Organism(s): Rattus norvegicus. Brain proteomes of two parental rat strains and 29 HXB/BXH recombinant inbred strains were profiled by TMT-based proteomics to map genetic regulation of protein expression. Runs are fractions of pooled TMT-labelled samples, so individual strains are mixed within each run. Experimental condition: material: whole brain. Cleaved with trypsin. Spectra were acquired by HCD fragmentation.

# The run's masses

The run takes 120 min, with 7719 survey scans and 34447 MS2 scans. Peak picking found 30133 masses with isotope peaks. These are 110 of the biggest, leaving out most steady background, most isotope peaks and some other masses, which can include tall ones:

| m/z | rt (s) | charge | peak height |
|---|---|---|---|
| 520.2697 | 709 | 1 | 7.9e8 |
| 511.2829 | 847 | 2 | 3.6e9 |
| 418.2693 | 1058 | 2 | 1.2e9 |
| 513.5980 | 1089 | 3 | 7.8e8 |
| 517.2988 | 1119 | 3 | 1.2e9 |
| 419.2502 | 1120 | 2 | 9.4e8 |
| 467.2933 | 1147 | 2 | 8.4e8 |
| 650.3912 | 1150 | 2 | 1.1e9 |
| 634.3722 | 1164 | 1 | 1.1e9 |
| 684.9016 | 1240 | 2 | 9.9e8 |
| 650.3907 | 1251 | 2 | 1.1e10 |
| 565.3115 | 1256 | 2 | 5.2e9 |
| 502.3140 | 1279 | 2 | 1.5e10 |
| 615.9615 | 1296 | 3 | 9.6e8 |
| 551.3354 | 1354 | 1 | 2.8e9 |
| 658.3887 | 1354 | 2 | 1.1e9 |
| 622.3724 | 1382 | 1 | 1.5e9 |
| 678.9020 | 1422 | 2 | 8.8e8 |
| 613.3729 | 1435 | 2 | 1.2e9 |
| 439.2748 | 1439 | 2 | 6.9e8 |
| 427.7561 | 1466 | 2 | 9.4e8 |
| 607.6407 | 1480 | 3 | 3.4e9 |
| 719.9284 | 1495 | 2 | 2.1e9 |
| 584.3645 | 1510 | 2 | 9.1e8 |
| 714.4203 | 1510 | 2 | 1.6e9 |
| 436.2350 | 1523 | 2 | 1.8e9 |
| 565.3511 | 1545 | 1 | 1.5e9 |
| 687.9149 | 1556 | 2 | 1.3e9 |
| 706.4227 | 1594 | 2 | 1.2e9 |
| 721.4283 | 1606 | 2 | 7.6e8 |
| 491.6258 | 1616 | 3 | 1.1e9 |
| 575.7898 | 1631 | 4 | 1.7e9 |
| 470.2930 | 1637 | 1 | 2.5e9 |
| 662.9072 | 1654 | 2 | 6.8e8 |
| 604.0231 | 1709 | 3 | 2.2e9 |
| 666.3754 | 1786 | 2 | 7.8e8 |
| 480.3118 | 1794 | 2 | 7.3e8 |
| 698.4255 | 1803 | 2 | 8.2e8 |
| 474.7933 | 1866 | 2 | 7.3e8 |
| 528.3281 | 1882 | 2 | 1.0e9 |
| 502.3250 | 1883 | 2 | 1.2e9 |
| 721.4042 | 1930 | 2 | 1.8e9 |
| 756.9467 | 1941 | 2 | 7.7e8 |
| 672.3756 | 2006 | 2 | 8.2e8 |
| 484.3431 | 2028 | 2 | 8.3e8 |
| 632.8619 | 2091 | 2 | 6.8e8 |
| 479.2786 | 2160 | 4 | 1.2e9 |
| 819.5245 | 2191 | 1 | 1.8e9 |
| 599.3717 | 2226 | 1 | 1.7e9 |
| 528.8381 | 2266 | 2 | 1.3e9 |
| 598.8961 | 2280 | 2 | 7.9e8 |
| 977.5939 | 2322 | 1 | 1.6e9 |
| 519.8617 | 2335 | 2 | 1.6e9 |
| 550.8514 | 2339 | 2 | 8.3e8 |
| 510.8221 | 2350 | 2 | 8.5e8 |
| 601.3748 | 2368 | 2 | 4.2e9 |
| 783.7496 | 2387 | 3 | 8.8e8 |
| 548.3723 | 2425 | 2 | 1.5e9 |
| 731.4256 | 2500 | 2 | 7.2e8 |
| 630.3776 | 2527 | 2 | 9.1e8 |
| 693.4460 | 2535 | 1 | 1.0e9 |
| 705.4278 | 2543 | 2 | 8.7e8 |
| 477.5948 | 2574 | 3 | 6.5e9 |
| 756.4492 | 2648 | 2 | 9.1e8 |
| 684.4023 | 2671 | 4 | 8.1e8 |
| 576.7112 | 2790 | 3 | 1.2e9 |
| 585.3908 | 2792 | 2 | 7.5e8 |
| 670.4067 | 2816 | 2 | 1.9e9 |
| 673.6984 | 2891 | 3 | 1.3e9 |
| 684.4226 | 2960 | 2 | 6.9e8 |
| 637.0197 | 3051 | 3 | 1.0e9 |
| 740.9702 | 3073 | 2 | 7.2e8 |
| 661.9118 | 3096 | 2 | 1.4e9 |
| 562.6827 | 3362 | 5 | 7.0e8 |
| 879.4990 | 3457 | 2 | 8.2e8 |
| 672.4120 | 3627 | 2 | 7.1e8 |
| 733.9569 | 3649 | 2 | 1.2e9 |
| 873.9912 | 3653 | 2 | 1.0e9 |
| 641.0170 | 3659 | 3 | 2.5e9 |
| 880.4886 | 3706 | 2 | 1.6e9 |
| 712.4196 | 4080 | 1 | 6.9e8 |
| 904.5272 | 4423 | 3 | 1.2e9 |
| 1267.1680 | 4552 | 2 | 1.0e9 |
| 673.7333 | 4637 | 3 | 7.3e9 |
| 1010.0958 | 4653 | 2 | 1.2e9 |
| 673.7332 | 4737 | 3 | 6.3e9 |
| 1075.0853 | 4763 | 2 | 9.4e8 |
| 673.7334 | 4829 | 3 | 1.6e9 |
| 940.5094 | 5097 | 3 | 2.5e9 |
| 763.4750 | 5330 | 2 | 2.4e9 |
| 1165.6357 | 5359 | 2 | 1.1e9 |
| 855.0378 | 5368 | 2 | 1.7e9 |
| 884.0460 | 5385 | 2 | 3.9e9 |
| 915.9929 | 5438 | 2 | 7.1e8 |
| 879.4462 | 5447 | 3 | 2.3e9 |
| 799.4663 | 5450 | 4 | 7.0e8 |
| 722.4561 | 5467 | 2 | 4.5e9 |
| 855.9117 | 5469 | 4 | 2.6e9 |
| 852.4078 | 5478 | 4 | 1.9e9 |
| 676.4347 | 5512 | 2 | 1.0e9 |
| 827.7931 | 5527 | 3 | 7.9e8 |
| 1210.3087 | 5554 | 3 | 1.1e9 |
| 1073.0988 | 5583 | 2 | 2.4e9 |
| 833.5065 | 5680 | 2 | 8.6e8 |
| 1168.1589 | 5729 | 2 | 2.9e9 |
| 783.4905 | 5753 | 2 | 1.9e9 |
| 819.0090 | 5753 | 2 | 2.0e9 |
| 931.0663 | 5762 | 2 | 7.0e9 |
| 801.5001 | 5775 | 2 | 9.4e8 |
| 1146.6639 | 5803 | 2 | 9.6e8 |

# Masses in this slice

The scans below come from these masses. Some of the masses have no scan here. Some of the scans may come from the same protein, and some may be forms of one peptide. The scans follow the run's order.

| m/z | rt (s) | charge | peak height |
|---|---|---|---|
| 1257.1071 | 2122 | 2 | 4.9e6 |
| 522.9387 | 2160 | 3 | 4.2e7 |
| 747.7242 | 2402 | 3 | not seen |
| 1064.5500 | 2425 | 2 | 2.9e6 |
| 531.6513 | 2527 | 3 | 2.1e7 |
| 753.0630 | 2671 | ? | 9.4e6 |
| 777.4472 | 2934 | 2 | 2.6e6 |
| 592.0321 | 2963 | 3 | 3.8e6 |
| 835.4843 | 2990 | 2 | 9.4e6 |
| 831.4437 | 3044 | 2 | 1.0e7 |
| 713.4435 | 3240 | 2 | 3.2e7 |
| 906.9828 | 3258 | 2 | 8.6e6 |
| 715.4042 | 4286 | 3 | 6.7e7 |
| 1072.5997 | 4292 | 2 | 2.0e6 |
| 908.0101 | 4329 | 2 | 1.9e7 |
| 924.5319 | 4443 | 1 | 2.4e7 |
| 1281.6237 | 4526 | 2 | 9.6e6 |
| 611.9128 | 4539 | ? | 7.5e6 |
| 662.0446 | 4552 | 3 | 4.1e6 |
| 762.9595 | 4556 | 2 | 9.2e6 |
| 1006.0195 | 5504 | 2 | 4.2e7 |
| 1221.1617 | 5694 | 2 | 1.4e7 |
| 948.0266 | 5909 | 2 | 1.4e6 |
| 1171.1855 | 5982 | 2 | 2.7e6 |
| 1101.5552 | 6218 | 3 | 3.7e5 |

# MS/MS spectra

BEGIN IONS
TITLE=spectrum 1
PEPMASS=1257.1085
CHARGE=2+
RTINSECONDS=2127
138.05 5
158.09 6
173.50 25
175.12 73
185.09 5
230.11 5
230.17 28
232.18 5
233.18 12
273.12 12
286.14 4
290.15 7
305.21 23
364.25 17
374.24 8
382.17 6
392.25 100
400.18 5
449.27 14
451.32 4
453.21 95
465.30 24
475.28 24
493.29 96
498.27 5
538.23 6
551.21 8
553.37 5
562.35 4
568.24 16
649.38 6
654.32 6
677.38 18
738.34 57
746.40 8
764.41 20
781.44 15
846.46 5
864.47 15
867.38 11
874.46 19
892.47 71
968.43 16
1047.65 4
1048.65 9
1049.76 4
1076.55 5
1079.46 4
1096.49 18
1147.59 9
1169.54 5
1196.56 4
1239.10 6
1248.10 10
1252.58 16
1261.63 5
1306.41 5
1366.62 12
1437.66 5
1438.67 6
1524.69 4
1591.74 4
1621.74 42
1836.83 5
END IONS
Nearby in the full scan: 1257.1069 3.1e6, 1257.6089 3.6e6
Ranked matches:
1) [+304.2071]-STPSSQPSANGVQTEGLDYDR	0.99
Explained peaks:
ion	m/z
y1-NH3	158.09
y1	175.12
int(PS)	185.09
int(QT)	230.11
y2-NH3	273.12
int(TPS)	286.14
y2	290.15
tag ion	305.21
a1	364.25
b1	392.25
int(PSSQ)	400.18
y3	453.21
a2	465.30
b2-H2O	475.28
b2	493.29
y4-NH3	551.21
a3	562.35
y4	568.24
a4	649.38
b4	677.38
y6	738.34
b5-H2O	746.40
b5	764.41
a6	864.47
y7	867.38
b6-H2O	874.46
b6	892.47
y8	968.43
b8	1076.55
y9-NH3	1079.46
y9	1096.49
b9	1147.59
parent-H2O^2	1248.10
y11	1252.58
b10	1261.63
y12	1366.62
y13	1437.66
y13 isotope	1438.67
y14	1524.69
y15	1621.74
y17	1836.83

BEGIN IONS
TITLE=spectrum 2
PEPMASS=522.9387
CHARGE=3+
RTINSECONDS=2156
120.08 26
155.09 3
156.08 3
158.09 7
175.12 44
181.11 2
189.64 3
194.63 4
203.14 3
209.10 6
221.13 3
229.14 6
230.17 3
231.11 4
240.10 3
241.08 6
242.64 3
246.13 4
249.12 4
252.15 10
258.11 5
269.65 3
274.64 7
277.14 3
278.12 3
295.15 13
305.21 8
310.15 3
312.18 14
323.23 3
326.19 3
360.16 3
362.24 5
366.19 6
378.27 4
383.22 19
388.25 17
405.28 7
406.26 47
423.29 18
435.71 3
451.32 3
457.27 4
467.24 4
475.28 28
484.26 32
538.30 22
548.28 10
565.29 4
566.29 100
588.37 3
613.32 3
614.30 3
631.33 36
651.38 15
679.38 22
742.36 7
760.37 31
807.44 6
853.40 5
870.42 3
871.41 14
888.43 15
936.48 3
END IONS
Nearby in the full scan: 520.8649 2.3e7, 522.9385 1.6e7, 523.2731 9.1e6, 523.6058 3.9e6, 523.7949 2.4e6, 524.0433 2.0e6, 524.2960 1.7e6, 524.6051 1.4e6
Ranked matches:
1) [+304.2071]-TC[+57.0215]IQEFTAHR	0.99
Explained peaks:
ion	m/z
F immonium	120.08
y1-NH3	158.09
y1	175.12
int(AH-CO)	181.11
int(AH)	209.10
int(FT-CO)	221.13
int(FT-H2O)	231.11
int(QE-H2O)	240.10
y4^2	242.64
int(FT)	249.12
int(QE)	258.11
y2-NH3	295.15
tag ion	305.21
int(TAH)	310.15
y2	312.18
y3-NH3	366.19
a1	378.27
y3	383.22
b1	406.26
y7-H2O^2	435.71
y4-NH3	467.24
y4	484.26
a2	538.30
b2-H2O	548.28
b2	566.29
y5-H2O	613.32
y5-NH3	614.30
y5	631.33
a3	651.38
b3	679.38
y6-H2O	742.36
y6	760.37
b4	807.44
y7-H2O	870.42
y7-NH3	871.41
y7	888.43
b5	936.48

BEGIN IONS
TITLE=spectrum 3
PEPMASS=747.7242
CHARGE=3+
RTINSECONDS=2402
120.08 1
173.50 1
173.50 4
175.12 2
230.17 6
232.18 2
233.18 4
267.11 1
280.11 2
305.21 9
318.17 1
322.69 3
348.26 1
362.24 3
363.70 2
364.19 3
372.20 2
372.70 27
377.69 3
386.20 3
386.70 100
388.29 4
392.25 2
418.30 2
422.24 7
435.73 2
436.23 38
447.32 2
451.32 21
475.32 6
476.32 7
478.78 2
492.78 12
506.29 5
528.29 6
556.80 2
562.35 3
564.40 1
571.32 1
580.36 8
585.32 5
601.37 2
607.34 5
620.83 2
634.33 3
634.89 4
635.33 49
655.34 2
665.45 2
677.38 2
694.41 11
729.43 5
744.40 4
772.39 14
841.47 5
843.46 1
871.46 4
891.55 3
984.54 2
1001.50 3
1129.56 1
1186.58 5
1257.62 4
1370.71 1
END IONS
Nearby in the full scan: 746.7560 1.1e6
Ranked matches:
1) [+304.2071]-SNEHVLAGGAC[+57.0215]FNEK[+304.2071]	0.99
Explained peaks:
ion	m/z
F immonium	120.08
int(EH)	267.11
tag ion	305.21
b4-H2O^2	377.69
b4^2	386.70
b1	392.25
b5^2	436.23
y1	451.32
b6^2	492.78
b2	506.29
b7^2	528.29
b8^2	556.80
y2-H2O	562.35
y2	580.36
b9^2	585.32
a3	607.34
b10^2	620.83
b3	635.33
y3-NH3	677.38
y3	694.41
a4	744.40
b4	772.39
y4	841.47
a5	843.46
b5	871.46
b6	984.54
y5	1001.50
y7	1129.56
y8	1186.58
y9	1257.62
y10	1370.71

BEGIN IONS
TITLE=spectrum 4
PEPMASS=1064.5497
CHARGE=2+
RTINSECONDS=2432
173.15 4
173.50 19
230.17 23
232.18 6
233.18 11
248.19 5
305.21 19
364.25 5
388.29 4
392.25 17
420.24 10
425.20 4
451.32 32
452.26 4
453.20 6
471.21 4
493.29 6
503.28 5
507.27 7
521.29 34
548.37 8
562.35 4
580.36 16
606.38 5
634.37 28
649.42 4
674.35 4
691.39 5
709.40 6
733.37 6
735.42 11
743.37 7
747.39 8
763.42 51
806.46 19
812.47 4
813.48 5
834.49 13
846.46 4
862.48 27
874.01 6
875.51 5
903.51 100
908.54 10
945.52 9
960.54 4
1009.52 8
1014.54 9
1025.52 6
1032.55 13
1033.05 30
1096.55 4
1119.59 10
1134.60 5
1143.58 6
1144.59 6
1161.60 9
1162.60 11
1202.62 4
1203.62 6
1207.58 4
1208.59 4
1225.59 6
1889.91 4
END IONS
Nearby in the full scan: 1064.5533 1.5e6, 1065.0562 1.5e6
Ranked matches:
1) [+304.2071]-SEIEVM[+15.9949]SEPPEEK[+304.2071]	0.99
Explained peaks:
ion	m/z
tag ion	305.21
a1	364.25
b1	392.25
y1	451.32
int(EPPE)	453.20
a2	493.29
b2-H2O	503.28
b2	521.29
y2-H2O	562.35
y2	580.36
a3	606.38
b3	634.37
y9-H2O^2	674.35
y3-H2O	691.39
y3	709.40
a4	735.42
b4	763.42
y4	806.46
a5	834.49
b5	862.48
y5	903.51
b6-CH4SO	945.52
b6	1009.52
y6-H2O	1014.54
y6	1032.55
b7	1096.55
y7	1119.59
b8-CH4SO	1161.60
b8-CH4SO isotope	1162.60
y8-CH4SO	1202.62
b8-H2O	1207.58
b8-H2O isotope	1208.59
b8	1225.59

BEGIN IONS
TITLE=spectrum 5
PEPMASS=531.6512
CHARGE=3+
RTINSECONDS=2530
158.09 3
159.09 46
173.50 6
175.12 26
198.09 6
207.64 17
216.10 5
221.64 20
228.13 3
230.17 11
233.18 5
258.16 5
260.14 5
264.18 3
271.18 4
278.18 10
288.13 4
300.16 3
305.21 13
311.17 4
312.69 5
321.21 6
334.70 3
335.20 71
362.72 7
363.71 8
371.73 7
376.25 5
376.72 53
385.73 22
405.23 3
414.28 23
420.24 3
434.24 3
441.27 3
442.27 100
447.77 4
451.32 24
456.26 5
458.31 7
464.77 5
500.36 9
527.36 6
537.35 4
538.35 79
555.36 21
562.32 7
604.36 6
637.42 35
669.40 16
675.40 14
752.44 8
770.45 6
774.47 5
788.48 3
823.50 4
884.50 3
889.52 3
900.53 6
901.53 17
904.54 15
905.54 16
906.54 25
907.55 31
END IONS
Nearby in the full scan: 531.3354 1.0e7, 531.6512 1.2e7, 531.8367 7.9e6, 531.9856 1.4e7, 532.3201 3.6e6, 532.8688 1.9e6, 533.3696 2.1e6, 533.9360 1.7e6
Ranked matches:
1) [+304.2071]-HINTWVSK[+304.2071]	0.99
Explained peaks:
ion	m/z
W immonium	159.09
int(NT-H2O)	198.09
int(NT)	216.10
b1^2	221.64
int(IN)	228.13
int(TW-CO)	260.14
b2^2	278.18
int(TW)	288.13
tag ion	305.21
b3^2	335.20
b4-H2O^2	376.72
b4^2	385.73
a1	414.28
b1	442.27
y1	451.32
a2	527.36
b2-H2O	537.35
y2	538.35
b2	555.36
y3	637.42
b3	669.40
b4-H2O	752.44
b4	770.45
y4	823.50
y5-H2O	906.54

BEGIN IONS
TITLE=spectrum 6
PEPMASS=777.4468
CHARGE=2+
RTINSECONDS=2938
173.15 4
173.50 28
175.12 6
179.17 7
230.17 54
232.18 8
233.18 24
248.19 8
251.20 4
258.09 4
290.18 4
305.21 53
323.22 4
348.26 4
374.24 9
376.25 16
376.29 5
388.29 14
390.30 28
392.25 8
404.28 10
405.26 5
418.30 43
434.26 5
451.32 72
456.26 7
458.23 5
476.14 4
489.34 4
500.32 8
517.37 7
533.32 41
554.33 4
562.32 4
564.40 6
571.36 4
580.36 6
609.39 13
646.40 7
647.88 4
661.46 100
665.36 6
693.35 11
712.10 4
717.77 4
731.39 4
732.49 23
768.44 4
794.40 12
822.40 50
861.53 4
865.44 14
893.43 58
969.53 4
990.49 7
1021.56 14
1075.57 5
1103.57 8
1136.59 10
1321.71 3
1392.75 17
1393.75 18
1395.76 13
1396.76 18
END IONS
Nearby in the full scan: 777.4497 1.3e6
Ranked matches:
1) [+304.2071]-IDC[+57.0215]EAPLK[+304.2071]	0.99
Explained peaks:
ion	m/z
tag ion	305.21
a1	390.30
b1	418.30
y1	451.32
int(DC[+57.0215]EA)	476.14
b2	533.32
y2	564.40
y3	661.46
a3	665.36
b3	693.35
y4	732.49
parent-H2O^2	768.44
a4	794.40
b4	822.40
y5	861.53
a5	865.44
b5	893.43
b6	990.49
y6	1021.56
a7	1075.57
b7	1103.57
y7	1136.59

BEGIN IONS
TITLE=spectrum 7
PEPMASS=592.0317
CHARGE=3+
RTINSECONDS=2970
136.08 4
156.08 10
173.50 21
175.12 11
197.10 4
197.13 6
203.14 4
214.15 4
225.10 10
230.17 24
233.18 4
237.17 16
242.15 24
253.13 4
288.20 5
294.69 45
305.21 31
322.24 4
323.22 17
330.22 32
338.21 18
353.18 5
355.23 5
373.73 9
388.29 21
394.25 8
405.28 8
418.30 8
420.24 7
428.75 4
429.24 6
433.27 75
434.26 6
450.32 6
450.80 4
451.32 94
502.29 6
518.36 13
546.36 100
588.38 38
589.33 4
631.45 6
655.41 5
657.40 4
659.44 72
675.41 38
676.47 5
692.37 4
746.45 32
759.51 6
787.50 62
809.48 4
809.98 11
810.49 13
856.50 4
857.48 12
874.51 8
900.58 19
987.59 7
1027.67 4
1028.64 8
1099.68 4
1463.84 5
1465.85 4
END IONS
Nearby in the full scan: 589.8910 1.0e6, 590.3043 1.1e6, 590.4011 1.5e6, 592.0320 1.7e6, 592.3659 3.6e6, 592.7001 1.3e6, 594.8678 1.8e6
Ranked matches:
1) [+304.2071]-QILQLQASHK[+304.2071]	0.99
Explained peaks:
ion	m/z
int(SH-CO)	197.10
int(LQ-CO)	214.15
int(SH)	225.10
int(LQ)	242.15
y2^2	294.69
tag ion	305.21
y3^2	338.21
int(ILQ)	355.23
y4^2	373.73
a1	405.28
y5-H2O^2	428.75
y5-NH3^2	429.24
b1	433.27
y1	451.32
a2	518.36
b2	546.36
y2	588.38
a3	631.45
y3-H2O	657.40
b3	659.44
y3	675.41
y4	746.45
a4	759.51
b4	787.50
y5-H2O	856.50
y5-NH3	857.48
y5	874.51
b5	900.58
y6	987.59
b6	1028.64
b7	1099.68

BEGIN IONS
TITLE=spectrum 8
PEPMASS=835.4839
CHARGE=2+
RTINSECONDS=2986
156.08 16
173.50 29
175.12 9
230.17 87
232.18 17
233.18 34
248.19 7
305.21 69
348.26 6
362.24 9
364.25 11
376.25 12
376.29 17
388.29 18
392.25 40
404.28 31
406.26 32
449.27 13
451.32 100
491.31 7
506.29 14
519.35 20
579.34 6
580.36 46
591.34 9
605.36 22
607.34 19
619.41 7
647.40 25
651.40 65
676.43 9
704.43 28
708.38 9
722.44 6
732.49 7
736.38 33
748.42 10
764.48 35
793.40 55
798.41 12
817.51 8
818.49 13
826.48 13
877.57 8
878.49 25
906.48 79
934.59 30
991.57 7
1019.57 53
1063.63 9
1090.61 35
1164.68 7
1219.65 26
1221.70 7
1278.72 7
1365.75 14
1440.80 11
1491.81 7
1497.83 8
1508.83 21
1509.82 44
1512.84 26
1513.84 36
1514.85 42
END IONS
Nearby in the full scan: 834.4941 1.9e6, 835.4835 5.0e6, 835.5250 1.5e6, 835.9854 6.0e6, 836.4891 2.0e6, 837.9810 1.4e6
Ranked matches:
1) [+304.2071]-SGGTEGLLAEK[+304.2071]	0.99
Explained peaks:
ion	m/z
tag ion	305.21
a1	364.25
b1	392.25
b2	449.27
y1	451.32
b3	506.29
a4	579.34
y2	580.36
b4	607.34
y3	651.40
a5	708.38
b5	736.38
y4	764.48
b6	793.40
parent-H2O^2	826.48
y5	877.57
a7	878.49
b7	906.48
y6	934.59
a8	991.57
b8	1019.57
y7	1063.63
b9	1090.61
y8	1164.68
b10	1219.65
y9	1221.70
y10	1278.72

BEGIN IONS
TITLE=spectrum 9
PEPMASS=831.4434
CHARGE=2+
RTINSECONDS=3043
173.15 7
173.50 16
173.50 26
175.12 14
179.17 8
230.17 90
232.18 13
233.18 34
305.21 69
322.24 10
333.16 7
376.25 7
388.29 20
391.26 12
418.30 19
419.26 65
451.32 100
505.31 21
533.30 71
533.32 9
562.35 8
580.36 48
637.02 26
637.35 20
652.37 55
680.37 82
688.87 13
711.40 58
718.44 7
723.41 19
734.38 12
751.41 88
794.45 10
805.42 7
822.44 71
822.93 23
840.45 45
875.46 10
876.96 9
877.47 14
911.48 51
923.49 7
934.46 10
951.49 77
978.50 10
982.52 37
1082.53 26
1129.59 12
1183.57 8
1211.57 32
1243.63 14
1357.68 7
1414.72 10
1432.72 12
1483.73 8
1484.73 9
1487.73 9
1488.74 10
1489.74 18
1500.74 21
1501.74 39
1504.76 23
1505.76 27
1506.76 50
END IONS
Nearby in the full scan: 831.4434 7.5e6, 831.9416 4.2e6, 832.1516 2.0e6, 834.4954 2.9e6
Ranked matches:
1) [+304.2071]-NNFAAEMEK[+304.2071]	0.99
Explained peaks:
ion	m/z
tag ion	305.21
int(NFA)	333.16
a1	391.26
b1	419.26
y1	451.32
a2	505.31
b2	533.30
y2-H2O	562.35
y2	580.36
a3	652.37
b3	680.37
y3	711.40
a4	723.41
b4-NH3	734.38
b4	751.41
a5	794.45
b5-NH3	805.42
b5	822.44
parent-NH3^2	822.93
y4	840.45
y5	911.48
a6	923.49
b6-NH3	934.46
b6	951.49
y6	982.52
b7	1082.53
y7	1129.59
a8	1183.57
b8	1211.57
y8	1243.63

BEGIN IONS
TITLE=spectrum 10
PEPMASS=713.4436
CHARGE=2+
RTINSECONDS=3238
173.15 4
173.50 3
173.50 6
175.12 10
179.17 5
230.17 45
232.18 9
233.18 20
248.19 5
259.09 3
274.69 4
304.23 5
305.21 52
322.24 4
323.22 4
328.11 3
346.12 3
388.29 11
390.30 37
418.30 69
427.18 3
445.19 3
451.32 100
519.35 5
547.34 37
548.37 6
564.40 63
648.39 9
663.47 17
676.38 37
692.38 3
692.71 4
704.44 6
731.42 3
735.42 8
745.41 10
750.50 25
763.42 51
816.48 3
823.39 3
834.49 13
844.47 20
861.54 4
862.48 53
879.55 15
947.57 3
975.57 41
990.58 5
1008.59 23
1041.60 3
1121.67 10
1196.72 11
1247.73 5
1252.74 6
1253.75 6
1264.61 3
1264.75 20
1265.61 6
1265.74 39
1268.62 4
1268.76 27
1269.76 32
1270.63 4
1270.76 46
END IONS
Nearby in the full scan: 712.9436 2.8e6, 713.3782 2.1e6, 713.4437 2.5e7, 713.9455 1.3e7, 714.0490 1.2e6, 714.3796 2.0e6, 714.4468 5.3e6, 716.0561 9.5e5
Ranked matches:
1) [+304.2071]-IEESVIK[+304.2071]	0.99
Explained peaks:
ion	m/z
int(EE)	259.09
tag ion	305.21
int(EES-H2O)	328.11
int(EES)	346.12
a1	390.30
b1	418.30
int(EESV)	445.19
y1	451.32
a2	519.35
b2	547.34
y2	564.40
a3	648.39
y3	663.47
b3	676.38
parent-H2O^2	704.44
a4	735.42
b4-H2O	745.41
y4	750.50
b4	763.42
a5	834.49
b5-H2O	844.47
y5-H2O	861.54
b5	862.48
y5	879.55
a6	947.57
b6	975.57
y6-H2O	990.58
y6	1008.59

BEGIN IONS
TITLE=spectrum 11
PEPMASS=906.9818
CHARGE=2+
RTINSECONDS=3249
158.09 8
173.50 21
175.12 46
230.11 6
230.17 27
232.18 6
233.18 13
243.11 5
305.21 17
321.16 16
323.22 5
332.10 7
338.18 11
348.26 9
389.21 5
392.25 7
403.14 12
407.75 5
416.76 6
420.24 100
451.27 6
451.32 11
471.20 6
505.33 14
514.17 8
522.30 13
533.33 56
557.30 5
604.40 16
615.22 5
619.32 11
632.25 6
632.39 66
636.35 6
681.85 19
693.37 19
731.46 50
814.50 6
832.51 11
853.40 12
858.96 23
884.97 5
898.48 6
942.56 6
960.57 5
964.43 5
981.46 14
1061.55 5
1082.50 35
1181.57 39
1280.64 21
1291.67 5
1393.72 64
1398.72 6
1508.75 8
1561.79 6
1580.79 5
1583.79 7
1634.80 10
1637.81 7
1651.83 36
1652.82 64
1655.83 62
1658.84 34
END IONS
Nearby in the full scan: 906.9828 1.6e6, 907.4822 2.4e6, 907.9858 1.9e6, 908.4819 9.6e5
Ranked matches:
1) [+304.2071]-DLVVTQC[+57.0215]GNAIYR	0.99
Explained peaks:
ion	m/z
y1-NH3	158.09
y1	175.12
int(TQ)	230.11
int(GNA)	243.11
tag ion	305.21
y2-NH3	321.16
int(C[+57.0215]GN)	332.10
y2	338.18
a1	392.25
int(C[+57.0215]GNA)	403.14
b1	420.24
y3	451.27
a2	505.33
y4	522.30
b2	533.33
a3	604.40
y5-NH3	619.32
b3	632.39
y5	636.35
y6	693.37
b4	731.46
b5-H2O	814.50
b5	832.51
y7	853.40
parent-NH3^2	898.48
b6-H2O	942.56
b6	960.57
y8-NH3	964.43
y8	981.46
y9	1082.50
y10	1181.57
y11	1280.64
b9	1291.67
y12	1393.72

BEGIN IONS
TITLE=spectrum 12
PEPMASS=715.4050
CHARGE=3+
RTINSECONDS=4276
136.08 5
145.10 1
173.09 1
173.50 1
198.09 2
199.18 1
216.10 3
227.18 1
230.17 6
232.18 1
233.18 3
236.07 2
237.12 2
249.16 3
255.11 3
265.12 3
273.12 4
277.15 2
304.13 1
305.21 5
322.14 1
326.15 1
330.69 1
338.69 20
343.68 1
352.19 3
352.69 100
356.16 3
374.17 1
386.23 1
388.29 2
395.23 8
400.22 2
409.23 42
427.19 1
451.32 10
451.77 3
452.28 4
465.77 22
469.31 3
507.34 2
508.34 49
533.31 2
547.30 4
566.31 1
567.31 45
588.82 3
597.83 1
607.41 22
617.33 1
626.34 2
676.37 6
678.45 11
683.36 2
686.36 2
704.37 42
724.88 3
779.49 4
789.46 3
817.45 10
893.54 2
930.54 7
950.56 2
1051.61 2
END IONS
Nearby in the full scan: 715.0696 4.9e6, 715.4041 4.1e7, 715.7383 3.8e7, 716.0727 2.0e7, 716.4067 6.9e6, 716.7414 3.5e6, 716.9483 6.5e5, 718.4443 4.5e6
Ranked matches:
1) [+304.2071]-FDHILYTGNTAVGK[+304.2071]	0.99
Explained peaks:
ion	m/z
Y immonium	136.08
int(TA-CO)	145.10
int(TA)	173.09
int(NT-H2O)	198.09
int(IL-CO)	199.18
int(NT)	216.10
int(IL)	227.18
int(YT-CO)	237.12
int(LY-CO)	249.16
int(TGN-H2O)	255.11
int(YT)	265.12
int(TGN)	273.12
int(LY)	277.15
int(YTG-H2O)	304.13
tag ion	305.21
int(YTG)	322.14
b3-H2O^2	343.68
b3^2	352.69
int(TGNT)	374.17
b4-H2O^2	400.22
b4^2	409.23
y1	451.32
b1	452.28
b5^2	465.77
y2	508.34
b6^2	547.30
b2	567.31
b7-H2O^2	588.82
b7^2	597.83
y3	607.41
b8-H2O^2	617.33
b8^2	626.34
a3	676.37
y4	678.45
b9^2	683.36
b3-H2O	686.36
b3	704.37
b10-H2O^2	724.88
y5	779.49
y12^2	789.46
b4	817.45
y6	893.54
b5	930.54
y7	950.56
y8	1051.61

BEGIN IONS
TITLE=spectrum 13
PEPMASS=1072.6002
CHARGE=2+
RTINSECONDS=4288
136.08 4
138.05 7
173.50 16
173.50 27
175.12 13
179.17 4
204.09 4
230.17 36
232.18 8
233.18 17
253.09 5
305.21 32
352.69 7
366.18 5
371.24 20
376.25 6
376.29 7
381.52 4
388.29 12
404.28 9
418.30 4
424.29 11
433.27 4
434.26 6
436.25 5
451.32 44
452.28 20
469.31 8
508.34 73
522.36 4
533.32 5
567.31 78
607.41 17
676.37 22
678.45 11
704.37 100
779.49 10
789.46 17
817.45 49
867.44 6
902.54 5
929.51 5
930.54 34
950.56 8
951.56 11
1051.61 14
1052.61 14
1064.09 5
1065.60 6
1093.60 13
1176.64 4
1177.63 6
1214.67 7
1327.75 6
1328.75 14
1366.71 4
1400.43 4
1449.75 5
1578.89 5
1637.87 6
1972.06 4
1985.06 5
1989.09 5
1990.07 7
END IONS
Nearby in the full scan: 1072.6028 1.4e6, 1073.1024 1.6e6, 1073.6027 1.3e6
The same neutral mass as scan 12, at another charge and at about the same time. The peaks in common include scan 12's y1, y2, y3, y4, y5, y7, y8 and y12^2.
Ranked matches:
1) [+304.2071]-FDHILYTGNTAVGK[+304.2071]	0.99
Explained peaks:
ion	m/z
Y immonium	136.08
int(DH)	253.09
tag ion	305.21
int(DHI)	366.18
a1	424.29
y1	451.32
b1	452.28
y2	508.34
b2	567.31
y3	607.41
a3	676.37
y4	678.45
b3	704.37
y5	779.49
y12^2	789.46
b4	817.45
a5	902.54
b5	930.54
y7	950.56
y8	1051.61
y8 isotope	1052.61
parent-NH3^2	1064.09
a6	1065.60
b6	1093.60
b7-H2O	1176.64
b7-H2O isotope	1177.63
y9	1214.67
y10	1327.75

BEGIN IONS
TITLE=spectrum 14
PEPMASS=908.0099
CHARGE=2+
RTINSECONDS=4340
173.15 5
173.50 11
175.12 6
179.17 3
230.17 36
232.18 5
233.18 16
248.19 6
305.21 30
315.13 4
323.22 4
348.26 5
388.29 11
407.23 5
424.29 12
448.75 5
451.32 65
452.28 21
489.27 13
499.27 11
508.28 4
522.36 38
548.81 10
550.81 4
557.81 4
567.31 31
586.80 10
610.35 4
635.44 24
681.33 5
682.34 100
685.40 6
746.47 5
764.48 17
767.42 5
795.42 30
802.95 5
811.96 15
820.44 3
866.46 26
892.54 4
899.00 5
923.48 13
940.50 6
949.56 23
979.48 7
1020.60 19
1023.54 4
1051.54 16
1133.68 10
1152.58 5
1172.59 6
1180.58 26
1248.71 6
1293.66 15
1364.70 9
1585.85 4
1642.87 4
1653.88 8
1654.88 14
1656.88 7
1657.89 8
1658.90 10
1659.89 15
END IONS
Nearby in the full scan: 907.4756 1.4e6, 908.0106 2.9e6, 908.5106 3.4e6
Ranked matches:
1) [+304.2071]-FDDIAGQELAK[+304.2071]	0.99
Explained peaks:
ion	m/z
tag ion	305.21
int(GQE)	315.13
a1	424.29
y1	451.32
b1	452.28
y2	522.36
b2	567.31
y3	635.44
b3	682.34
y4-H2O	746.47
y4	764.48
a4	767.42
b4	795.42
b5	866.46
y5	892.54
parent-H2O^2	899.00
b6	923.48
y6	949.56
y7	1020.60
a7	1023.54
b7	1051.54
y8	1133.68
a8	1152.58
b8	1180.58
y9	1248.71
b9	1293.66
b10	1364.70

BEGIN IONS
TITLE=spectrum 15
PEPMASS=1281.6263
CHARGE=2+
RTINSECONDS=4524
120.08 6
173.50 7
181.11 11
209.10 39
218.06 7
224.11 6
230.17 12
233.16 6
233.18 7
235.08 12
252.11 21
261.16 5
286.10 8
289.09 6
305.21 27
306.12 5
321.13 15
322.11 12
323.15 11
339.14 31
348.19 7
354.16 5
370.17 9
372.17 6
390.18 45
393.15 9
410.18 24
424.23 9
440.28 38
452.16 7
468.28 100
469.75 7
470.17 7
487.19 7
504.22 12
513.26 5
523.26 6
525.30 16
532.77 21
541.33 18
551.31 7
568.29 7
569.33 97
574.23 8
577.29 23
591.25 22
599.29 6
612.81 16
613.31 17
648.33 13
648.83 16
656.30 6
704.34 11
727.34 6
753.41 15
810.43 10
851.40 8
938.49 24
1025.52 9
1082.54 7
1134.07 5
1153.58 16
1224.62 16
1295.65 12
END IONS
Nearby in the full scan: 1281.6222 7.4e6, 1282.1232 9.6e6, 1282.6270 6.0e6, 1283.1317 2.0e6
Ranked matches:
1) [+304.2071]-YTPSGQSGAAASESLFISNHAY	0.99
Explained peaks:
ion	m/z
F immonium	120.08
int(HA-CO)	181.11
int(HA)	209.10
int(NH-CO)	224.11
int(LF-CO)	233.16
int(NH)	252.11
int(LF)	261.16
tag ion	305.21
int(SNH-H2O)	321.13
int(NHA)	323.15
int(SNH)	339.14
int(SLF)	348.19
int(PSGQ)	370.17
y3-H2O	372.17
y3	390.18
int(SNHA)	410.18
a1	440.28
b1	468.28
y4-NH3	487.19
y4	504.22
a2	541.33
b2-H2O	551.31
b2	569.33
y5-NH3	574.23
y5	591.25
y6	704.34
b4	753.41
b5	810.43
y7	851.40
b6	938.49
b7	1025.52
b8	1082.54
b9	1153.58
b10	1224.62
b11	1295.65

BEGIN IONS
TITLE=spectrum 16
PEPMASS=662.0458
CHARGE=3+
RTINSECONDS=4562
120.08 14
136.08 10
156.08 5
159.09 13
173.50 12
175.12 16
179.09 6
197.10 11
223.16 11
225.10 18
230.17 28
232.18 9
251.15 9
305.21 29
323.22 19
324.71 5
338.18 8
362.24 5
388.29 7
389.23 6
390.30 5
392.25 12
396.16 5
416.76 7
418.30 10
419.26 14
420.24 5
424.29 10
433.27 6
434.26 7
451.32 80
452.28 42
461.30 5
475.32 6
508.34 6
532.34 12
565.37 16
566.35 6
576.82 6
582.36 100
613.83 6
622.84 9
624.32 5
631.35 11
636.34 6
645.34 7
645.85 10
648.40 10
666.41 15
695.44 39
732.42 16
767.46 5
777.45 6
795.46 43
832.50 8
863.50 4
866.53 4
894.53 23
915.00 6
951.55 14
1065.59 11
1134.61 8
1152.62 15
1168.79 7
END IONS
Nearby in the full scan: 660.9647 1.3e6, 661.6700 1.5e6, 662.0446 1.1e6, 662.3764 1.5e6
Ranked matches:
1) [+304.2071]-FLTEVGNSHIMK[+304.2071]	0.99
Explained peaks:
ion	m/z
F immonium	120.08
int(SH-CO)	197.10
int(HI-CO)	223.16
int(SH)	225.10
int(HI)	251.15
tag ion	305.21
int(SHI)	338.18
int(GNSH)	396.16
y4^2	416.76
a1	424.29
y1	451.32
b1	452.28
b2	565.37
y2	582.36
b9-H2O^2	636.34
b9^2	645.34
b9^2 isotope	645.85
b3-H2O	648.40
b3	666.41
y3	695.44
a4	767.46
b4-H2O	777.45
b4	795.46
y4	832.50
a5	866.53
b5	894.53
b6	951.55
b7	1065.59
b8-H2O	1134.61
b8	1152.62

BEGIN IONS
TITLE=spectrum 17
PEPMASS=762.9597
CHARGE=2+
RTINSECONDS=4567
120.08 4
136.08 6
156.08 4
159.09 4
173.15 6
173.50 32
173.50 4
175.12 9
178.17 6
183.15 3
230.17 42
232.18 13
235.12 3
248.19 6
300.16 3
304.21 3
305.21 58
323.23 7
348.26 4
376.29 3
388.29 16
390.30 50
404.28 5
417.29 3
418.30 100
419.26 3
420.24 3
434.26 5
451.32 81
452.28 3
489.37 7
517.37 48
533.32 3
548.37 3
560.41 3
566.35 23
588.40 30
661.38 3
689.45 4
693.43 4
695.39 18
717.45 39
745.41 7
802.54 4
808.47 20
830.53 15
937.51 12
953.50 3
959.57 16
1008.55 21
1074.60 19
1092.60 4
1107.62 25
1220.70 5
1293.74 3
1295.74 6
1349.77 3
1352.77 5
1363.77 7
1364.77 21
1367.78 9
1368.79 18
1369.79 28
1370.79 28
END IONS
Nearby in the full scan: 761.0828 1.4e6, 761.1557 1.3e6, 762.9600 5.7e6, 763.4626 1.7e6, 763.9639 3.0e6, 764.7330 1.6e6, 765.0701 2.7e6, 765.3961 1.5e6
Ranked matches:
1) [+304.2071]-IVAELEDK[+304.2071]	0.99
Explained peaks:
ion	m/z
int(VAE)	300.16
tag ion	305.21
a1	390.30
b1	418.30
y1	451.32
a2	489.37
b2	517.37
a3	560.41
y2	566.35
b3	588.40
a4	689.45
y3	695.39
b4	717.45
a5	802.54
y4	808.47
b5	830.53
y5	937.51
b6	959.57
y6	1008.55
b7	1074.60
y7	1107.62

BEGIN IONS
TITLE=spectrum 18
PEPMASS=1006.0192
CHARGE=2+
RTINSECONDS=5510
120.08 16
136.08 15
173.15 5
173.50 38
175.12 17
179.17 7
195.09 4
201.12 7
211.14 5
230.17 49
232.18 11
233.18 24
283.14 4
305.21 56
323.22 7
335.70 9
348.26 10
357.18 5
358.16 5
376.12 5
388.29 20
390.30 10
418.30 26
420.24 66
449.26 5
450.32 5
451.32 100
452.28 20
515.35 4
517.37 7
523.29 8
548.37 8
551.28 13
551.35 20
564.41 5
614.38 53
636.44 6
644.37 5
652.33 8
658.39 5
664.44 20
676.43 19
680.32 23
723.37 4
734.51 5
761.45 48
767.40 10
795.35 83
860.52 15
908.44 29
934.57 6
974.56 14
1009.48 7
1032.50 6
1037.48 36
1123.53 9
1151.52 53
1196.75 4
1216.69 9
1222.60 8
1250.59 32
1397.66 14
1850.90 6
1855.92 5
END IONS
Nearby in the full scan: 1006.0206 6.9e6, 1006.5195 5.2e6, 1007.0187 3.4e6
Ranked matches:
1) [+304.2071]-DMEDLENVFYK[+304.2071]	0.99
Explained peaks:
ion	m/z
F immonium	120.08
Y immonium	136.08
tag ion	305.21
int(LEN)	357.18
int(EDL)	358.16
int(MED)	376.12
b1	420.24
y1	451.32
a2	523.29
b2	551.28
y2	614.38
a3	652.33
b3	680.32
y3	761.45
b4	795.35
y4	860.52
b5	908.44
y5	974.56
a6	1009.48
b6	1037.48
a7	1123.53
b7	1151.52
y7	1216.69
a8	1222.60
b8	1250.59
b9	1397.66

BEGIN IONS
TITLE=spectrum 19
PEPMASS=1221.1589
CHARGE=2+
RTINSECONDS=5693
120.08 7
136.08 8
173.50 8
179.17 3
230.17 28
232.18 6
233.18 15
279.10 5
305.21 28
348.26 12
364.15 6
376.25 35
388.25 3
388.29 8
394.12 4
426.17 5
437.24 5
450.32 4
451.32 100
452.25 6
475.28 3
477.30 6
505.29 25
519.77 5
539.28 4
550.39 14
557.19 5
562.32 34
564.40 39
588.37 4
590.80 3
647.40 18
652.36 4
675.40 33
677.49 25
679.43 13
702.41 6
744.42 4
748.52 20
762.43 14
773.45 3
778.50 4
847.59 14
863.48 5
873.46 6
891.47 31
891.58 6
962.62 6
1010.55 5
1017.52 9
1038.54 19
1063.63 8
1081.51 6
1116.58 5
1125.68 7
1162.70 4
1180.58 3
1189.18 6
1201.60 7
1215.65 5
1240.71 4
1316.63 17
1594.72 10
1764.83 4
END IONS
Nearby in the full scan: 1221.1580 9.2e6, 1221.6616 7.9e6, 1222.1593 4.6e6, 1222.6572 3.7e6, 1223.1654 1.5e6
Ranked matches:
1) [+304.2071]-AEGISEFYDYDVALIK[+304.2071]	0.99
Explained peaks:
ion	m/z
F immonium	120.08
Y immonium	136.08
int(YD)	279.10
tag ion	305.21
a1	348.26
int(SEF)	364.15
b1	376.25
int(DYD)	394.12
int(FYD)	426.17
y1	451.32
a2	477.30
b2	505.29
int(YDYD)	557.19
b3	562.32
y2	564.40
a4	647.40
b4	675.40
y3	677.49
b5-H2O	744.42
y4	748.52
b5	762.43
y5	847.59
a6	863.48
b6-H2O	873.46
b6	891.47
y6	962.62
a7	1010.55
b7	1038.54
y7	1125.68
b8	1201.60
y8	1240.71
b9	1316.63
b11	1594.72
b13	1764.83
Probable co-eluting peptide: [+304.2071]-M[+15.9949]SINAEDVVVGDLVEVK[+304.2071], charge 2, m/z 1221.17; its peaks: b2 539.28, y2 550.39, b3 652.36, y3 679.43, y4 778.50, y5 891.58, y7 1063.63, b7 1081.51, y8 1162.70, b8 1180.58

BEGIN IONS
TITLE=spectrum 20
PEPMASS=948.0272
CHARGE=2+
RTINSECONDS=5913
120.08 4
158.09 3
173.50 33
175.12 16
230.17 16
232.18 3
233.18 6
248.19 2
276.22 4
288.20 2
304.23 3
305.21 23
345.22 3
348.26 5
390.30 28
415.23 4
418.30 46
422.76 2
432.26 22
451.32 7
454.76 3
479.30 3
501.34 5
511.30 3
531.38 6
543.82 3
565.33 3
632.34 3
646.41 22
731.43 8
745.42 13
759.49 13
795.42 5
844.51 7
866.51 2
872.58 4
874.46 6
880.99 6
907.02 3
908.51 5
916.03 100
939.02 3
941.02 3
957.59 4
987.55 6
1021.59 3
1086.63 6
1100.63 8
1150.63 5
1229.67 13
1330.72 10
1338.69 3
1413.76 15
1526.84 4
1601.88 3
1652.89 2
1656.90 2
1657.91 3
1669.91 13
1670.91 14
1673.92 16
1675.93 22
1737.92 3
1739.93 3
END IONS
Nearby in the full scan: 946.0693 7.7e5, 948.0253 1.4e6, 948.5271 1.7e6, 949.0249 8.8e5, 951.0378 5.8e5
Ranked matches:
1) [+304.2071]-LM[+15.9949]TEIIELAESGIR	0.99
Explained peaks:
ion	m/z
y1-NH3	158.09
y1	175.12
y2	288.20
tag ion	305.21
y3	345.22
a1	390.30
y4-NH3	415.23
b1	418.30
y4	432.26
b2-CH4SO	501.34
b2	565.33
y6	632.34
b4-CH4SO	731.43
y7	745.42
b4	795.42
b5-CH4SO	844.51
y8	874.46
b5	908.51
parent-CH4SO^2	916.03
parent-H2O^2	939.02
b6-CH4SO	957.59
y9	987.55
b6	1021.59
b7-CH4SO	1086.63
y10	1100.63
b7	1150.63
y11	1229.67
y12	1330.72
y13-CH4SO	1413.76

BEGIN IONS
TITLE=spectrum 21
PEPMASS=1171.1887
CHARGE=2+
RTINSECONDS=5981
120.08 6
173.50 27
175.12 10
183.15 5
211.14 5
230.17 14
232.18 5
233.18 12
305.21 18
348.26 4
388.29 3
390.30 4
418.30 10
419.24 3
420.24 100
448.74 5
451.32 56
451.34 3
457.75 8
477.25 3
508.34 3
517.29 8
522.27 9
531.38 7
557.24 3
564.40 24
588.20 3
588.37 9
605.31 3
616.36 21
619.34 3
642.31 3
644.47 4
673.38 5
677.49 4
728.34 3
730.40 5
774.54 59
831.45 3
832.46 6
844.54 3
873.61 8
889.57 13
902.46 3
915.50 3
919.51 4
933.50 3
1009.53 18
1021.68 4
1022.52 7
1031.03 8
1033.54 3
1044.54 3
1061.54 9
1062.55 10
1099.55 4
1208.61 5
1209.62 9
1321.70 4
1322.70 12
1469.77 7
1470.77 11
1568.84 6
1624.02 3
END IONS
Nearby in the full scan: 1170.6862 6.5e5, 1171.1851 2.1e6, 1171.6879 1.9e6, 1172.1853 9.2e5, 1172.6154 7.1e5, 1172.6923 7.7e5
Ranked matches:
1) [+304.2071]-DPVGGTTEFLFVPLIK[+304.2071]	0.99
Explained peaks:
ion	m/z
F immonium	120.08
int(PL-CO)	183.15
int(PL)	211.14
tag ion	305.21
b1	420.24
y1	451.32
b2	517.29
y2	564.40
a3	588.37
b3	616.36
b4	673.38
y3	677.49
b5	730.40
y4	774.54
b6	831.45
y5	873.61
a8	1033.54
b8	1061.54
b8 isotope	1062.55
b9	1208.61
b10	1321.70

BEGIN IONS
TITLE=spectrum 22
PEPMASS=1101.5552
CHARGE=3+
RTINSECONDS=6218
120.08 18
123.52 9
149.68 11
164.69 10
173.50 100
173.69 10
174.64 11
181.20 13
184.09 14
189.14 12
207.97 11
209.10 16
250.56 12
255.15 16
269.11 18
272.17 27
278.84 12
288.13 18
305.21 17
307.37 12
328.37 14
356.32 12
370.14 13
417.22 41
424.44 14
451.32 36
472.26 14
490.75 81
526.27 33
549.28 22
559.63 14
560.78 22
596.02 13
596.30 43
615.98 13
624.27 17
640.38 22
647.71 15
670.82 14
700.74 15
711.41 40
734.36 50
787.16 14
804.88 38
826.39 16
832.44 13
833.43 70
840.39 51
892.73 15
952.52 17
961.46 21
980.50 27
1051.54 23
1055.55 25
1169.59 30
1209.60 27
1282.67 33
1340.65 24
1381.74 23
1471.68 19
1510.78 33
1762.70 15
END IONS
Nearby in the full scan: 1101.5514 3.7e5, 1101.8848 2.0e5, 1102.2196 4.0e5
Ranked matches:
1) [+304.2071]-EDANVFASAMMHALEVLNSQEAGPTLPR	0.99
Explained peaks:
ion	m/z
F immonium	120.08
int(HA)	209.10
y2-NH3	255.15
int(MH)	269.11
y2	272.17
tag ion	305.21
b2	549.28
y6	640.38
y7	711.41
b4	734.36
b12^2	804.88
b5	833.43
b13^2	840.39
b15^2	961.46
b6	980.50
b7	1051.54
y10	1055.55
y11	1169.59
b9	1209.60
y12	1282.67
b10	1340.65
y13	1381.74
b11	1471.68
y14	1510.78

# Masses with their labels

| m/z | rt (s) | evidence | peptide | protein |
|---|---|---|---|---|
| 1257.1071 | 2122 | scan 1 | [+304.2071]-STPSSQPSANGVQTEGLDYDR | Enah |
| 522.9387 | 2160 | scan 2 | [+304.2071]-TC[+57.0215]IQEFTAHR | Strn |
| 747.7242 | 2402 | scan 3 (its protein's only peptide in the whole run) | [+304.2071]-SNEHVLAGGAC[+57.0215]FNEK[+304.2071] | Zfyve9 (rests on one peptide) |
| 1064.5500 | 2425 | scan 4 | [+304.2071]-SEIEVM[+15.9949]SEPPEEK[+304.2071] | Srgap2 |
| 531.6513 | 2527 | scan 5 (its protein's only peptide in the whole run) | [+304.2071]-HINTWVSK[+304.2071] | Serpinb9 (rests on one peptide) |
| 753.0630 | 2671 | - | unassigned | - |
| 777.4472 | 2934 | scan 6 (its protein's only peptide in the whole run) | [+304.2071]-IDC[+57.0215]EAPLK[+304.2071] | Dpf1 (rests on one peptide) |
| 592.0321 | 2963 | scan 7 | [+304.2071]-QILQLQASHK[+304.2071] | Rrbp1 |
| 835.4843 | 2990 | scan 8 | [+304.2071]-SGGTEGLLAEK[+304.2071] | Srp68 |
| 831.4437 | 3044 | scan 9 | [+304.2071]-NNFAAEMEK[+304.2071] | Taok1 |
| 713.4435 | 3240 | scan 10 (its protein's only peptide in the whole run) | [+304.2071]-IEESVIK[+304.2071] | Xkr4 (rests on one peptide) |
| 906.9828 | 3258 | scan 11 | [+304.2071]-DLVVTQC[+57.0215]GNAIYR | Gucy1b1 |
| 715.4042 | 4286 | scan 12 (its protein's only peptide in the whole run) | [+304.2071]-FDHILYTGNTAVGK[+304.2071] | Aldh3a2 (rests on one peptide) |
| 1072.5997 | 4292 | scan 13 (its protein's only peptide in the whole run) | [+304.2071]-FDHILYTGNTAVGK[+304.2071] | Aldh3a2 (rests on one peptide) |
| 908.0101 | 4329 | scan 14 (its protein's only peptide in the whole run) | [+304.2071]-FDDIAGQELAK[+304.2071] | Spast (rests on one peptide) |
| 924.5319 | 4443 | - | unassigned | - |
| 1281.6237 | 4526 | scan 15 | [+304.2071]-YTPSGQSGAAASESLFISNHAY | Aldoa |
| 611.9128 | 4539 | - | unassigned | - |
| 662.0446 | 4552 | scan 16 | [+304.2071]-FLTEVGNSHIMK[+304.2071] | Birc6 |
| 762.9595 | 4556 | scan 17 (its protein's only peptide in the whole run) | [+304.2071]-IVAELEDK[+304.2071] | Vwa5al1 (rests on one peptide) |
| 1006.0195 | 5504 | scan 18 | [+304.2071]-DMEDLENVFYK[+304.2071] | Complement C2 (Q7TP05) |
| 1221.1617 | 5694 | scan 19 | [+304.2071]-AEGISEFYDYDVALIK[+304.2071] | Complement C2 (Q7TP05) |
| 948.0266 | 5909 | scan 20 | [+304.2071]-LM[+15.9949]TEIIELAESGIR | Ryr2 |
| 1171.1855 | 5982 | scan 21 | [+304.2071]-DPVGGTTEFLFVPLIK[+304.2071] | Ryr2 |
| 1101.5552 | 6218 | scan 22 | [+304.2071]-EDANVFASAMMHALEVLNSQEAGPTLPR | Enah |

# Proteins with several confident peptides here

- Scans 1 and 22: 2 peptides of Protein enabled homolog (Enah, A0A8I5Y4S4). These scans cover residues 95-122 and 751-771 of its 805 residues.
- Scans 18 and 19: 2 peptides of Complement C2 (Q7TP05). These scans cover residues 809-819 and 918-933 of its 1116 residues.
- Scans 20 and 21: 2 peptides of Ryanodine receptor 2 (Ryr2, B0LPN4). These scans cover residues 1802-1817 and 3206-3219 of its 4955 residues.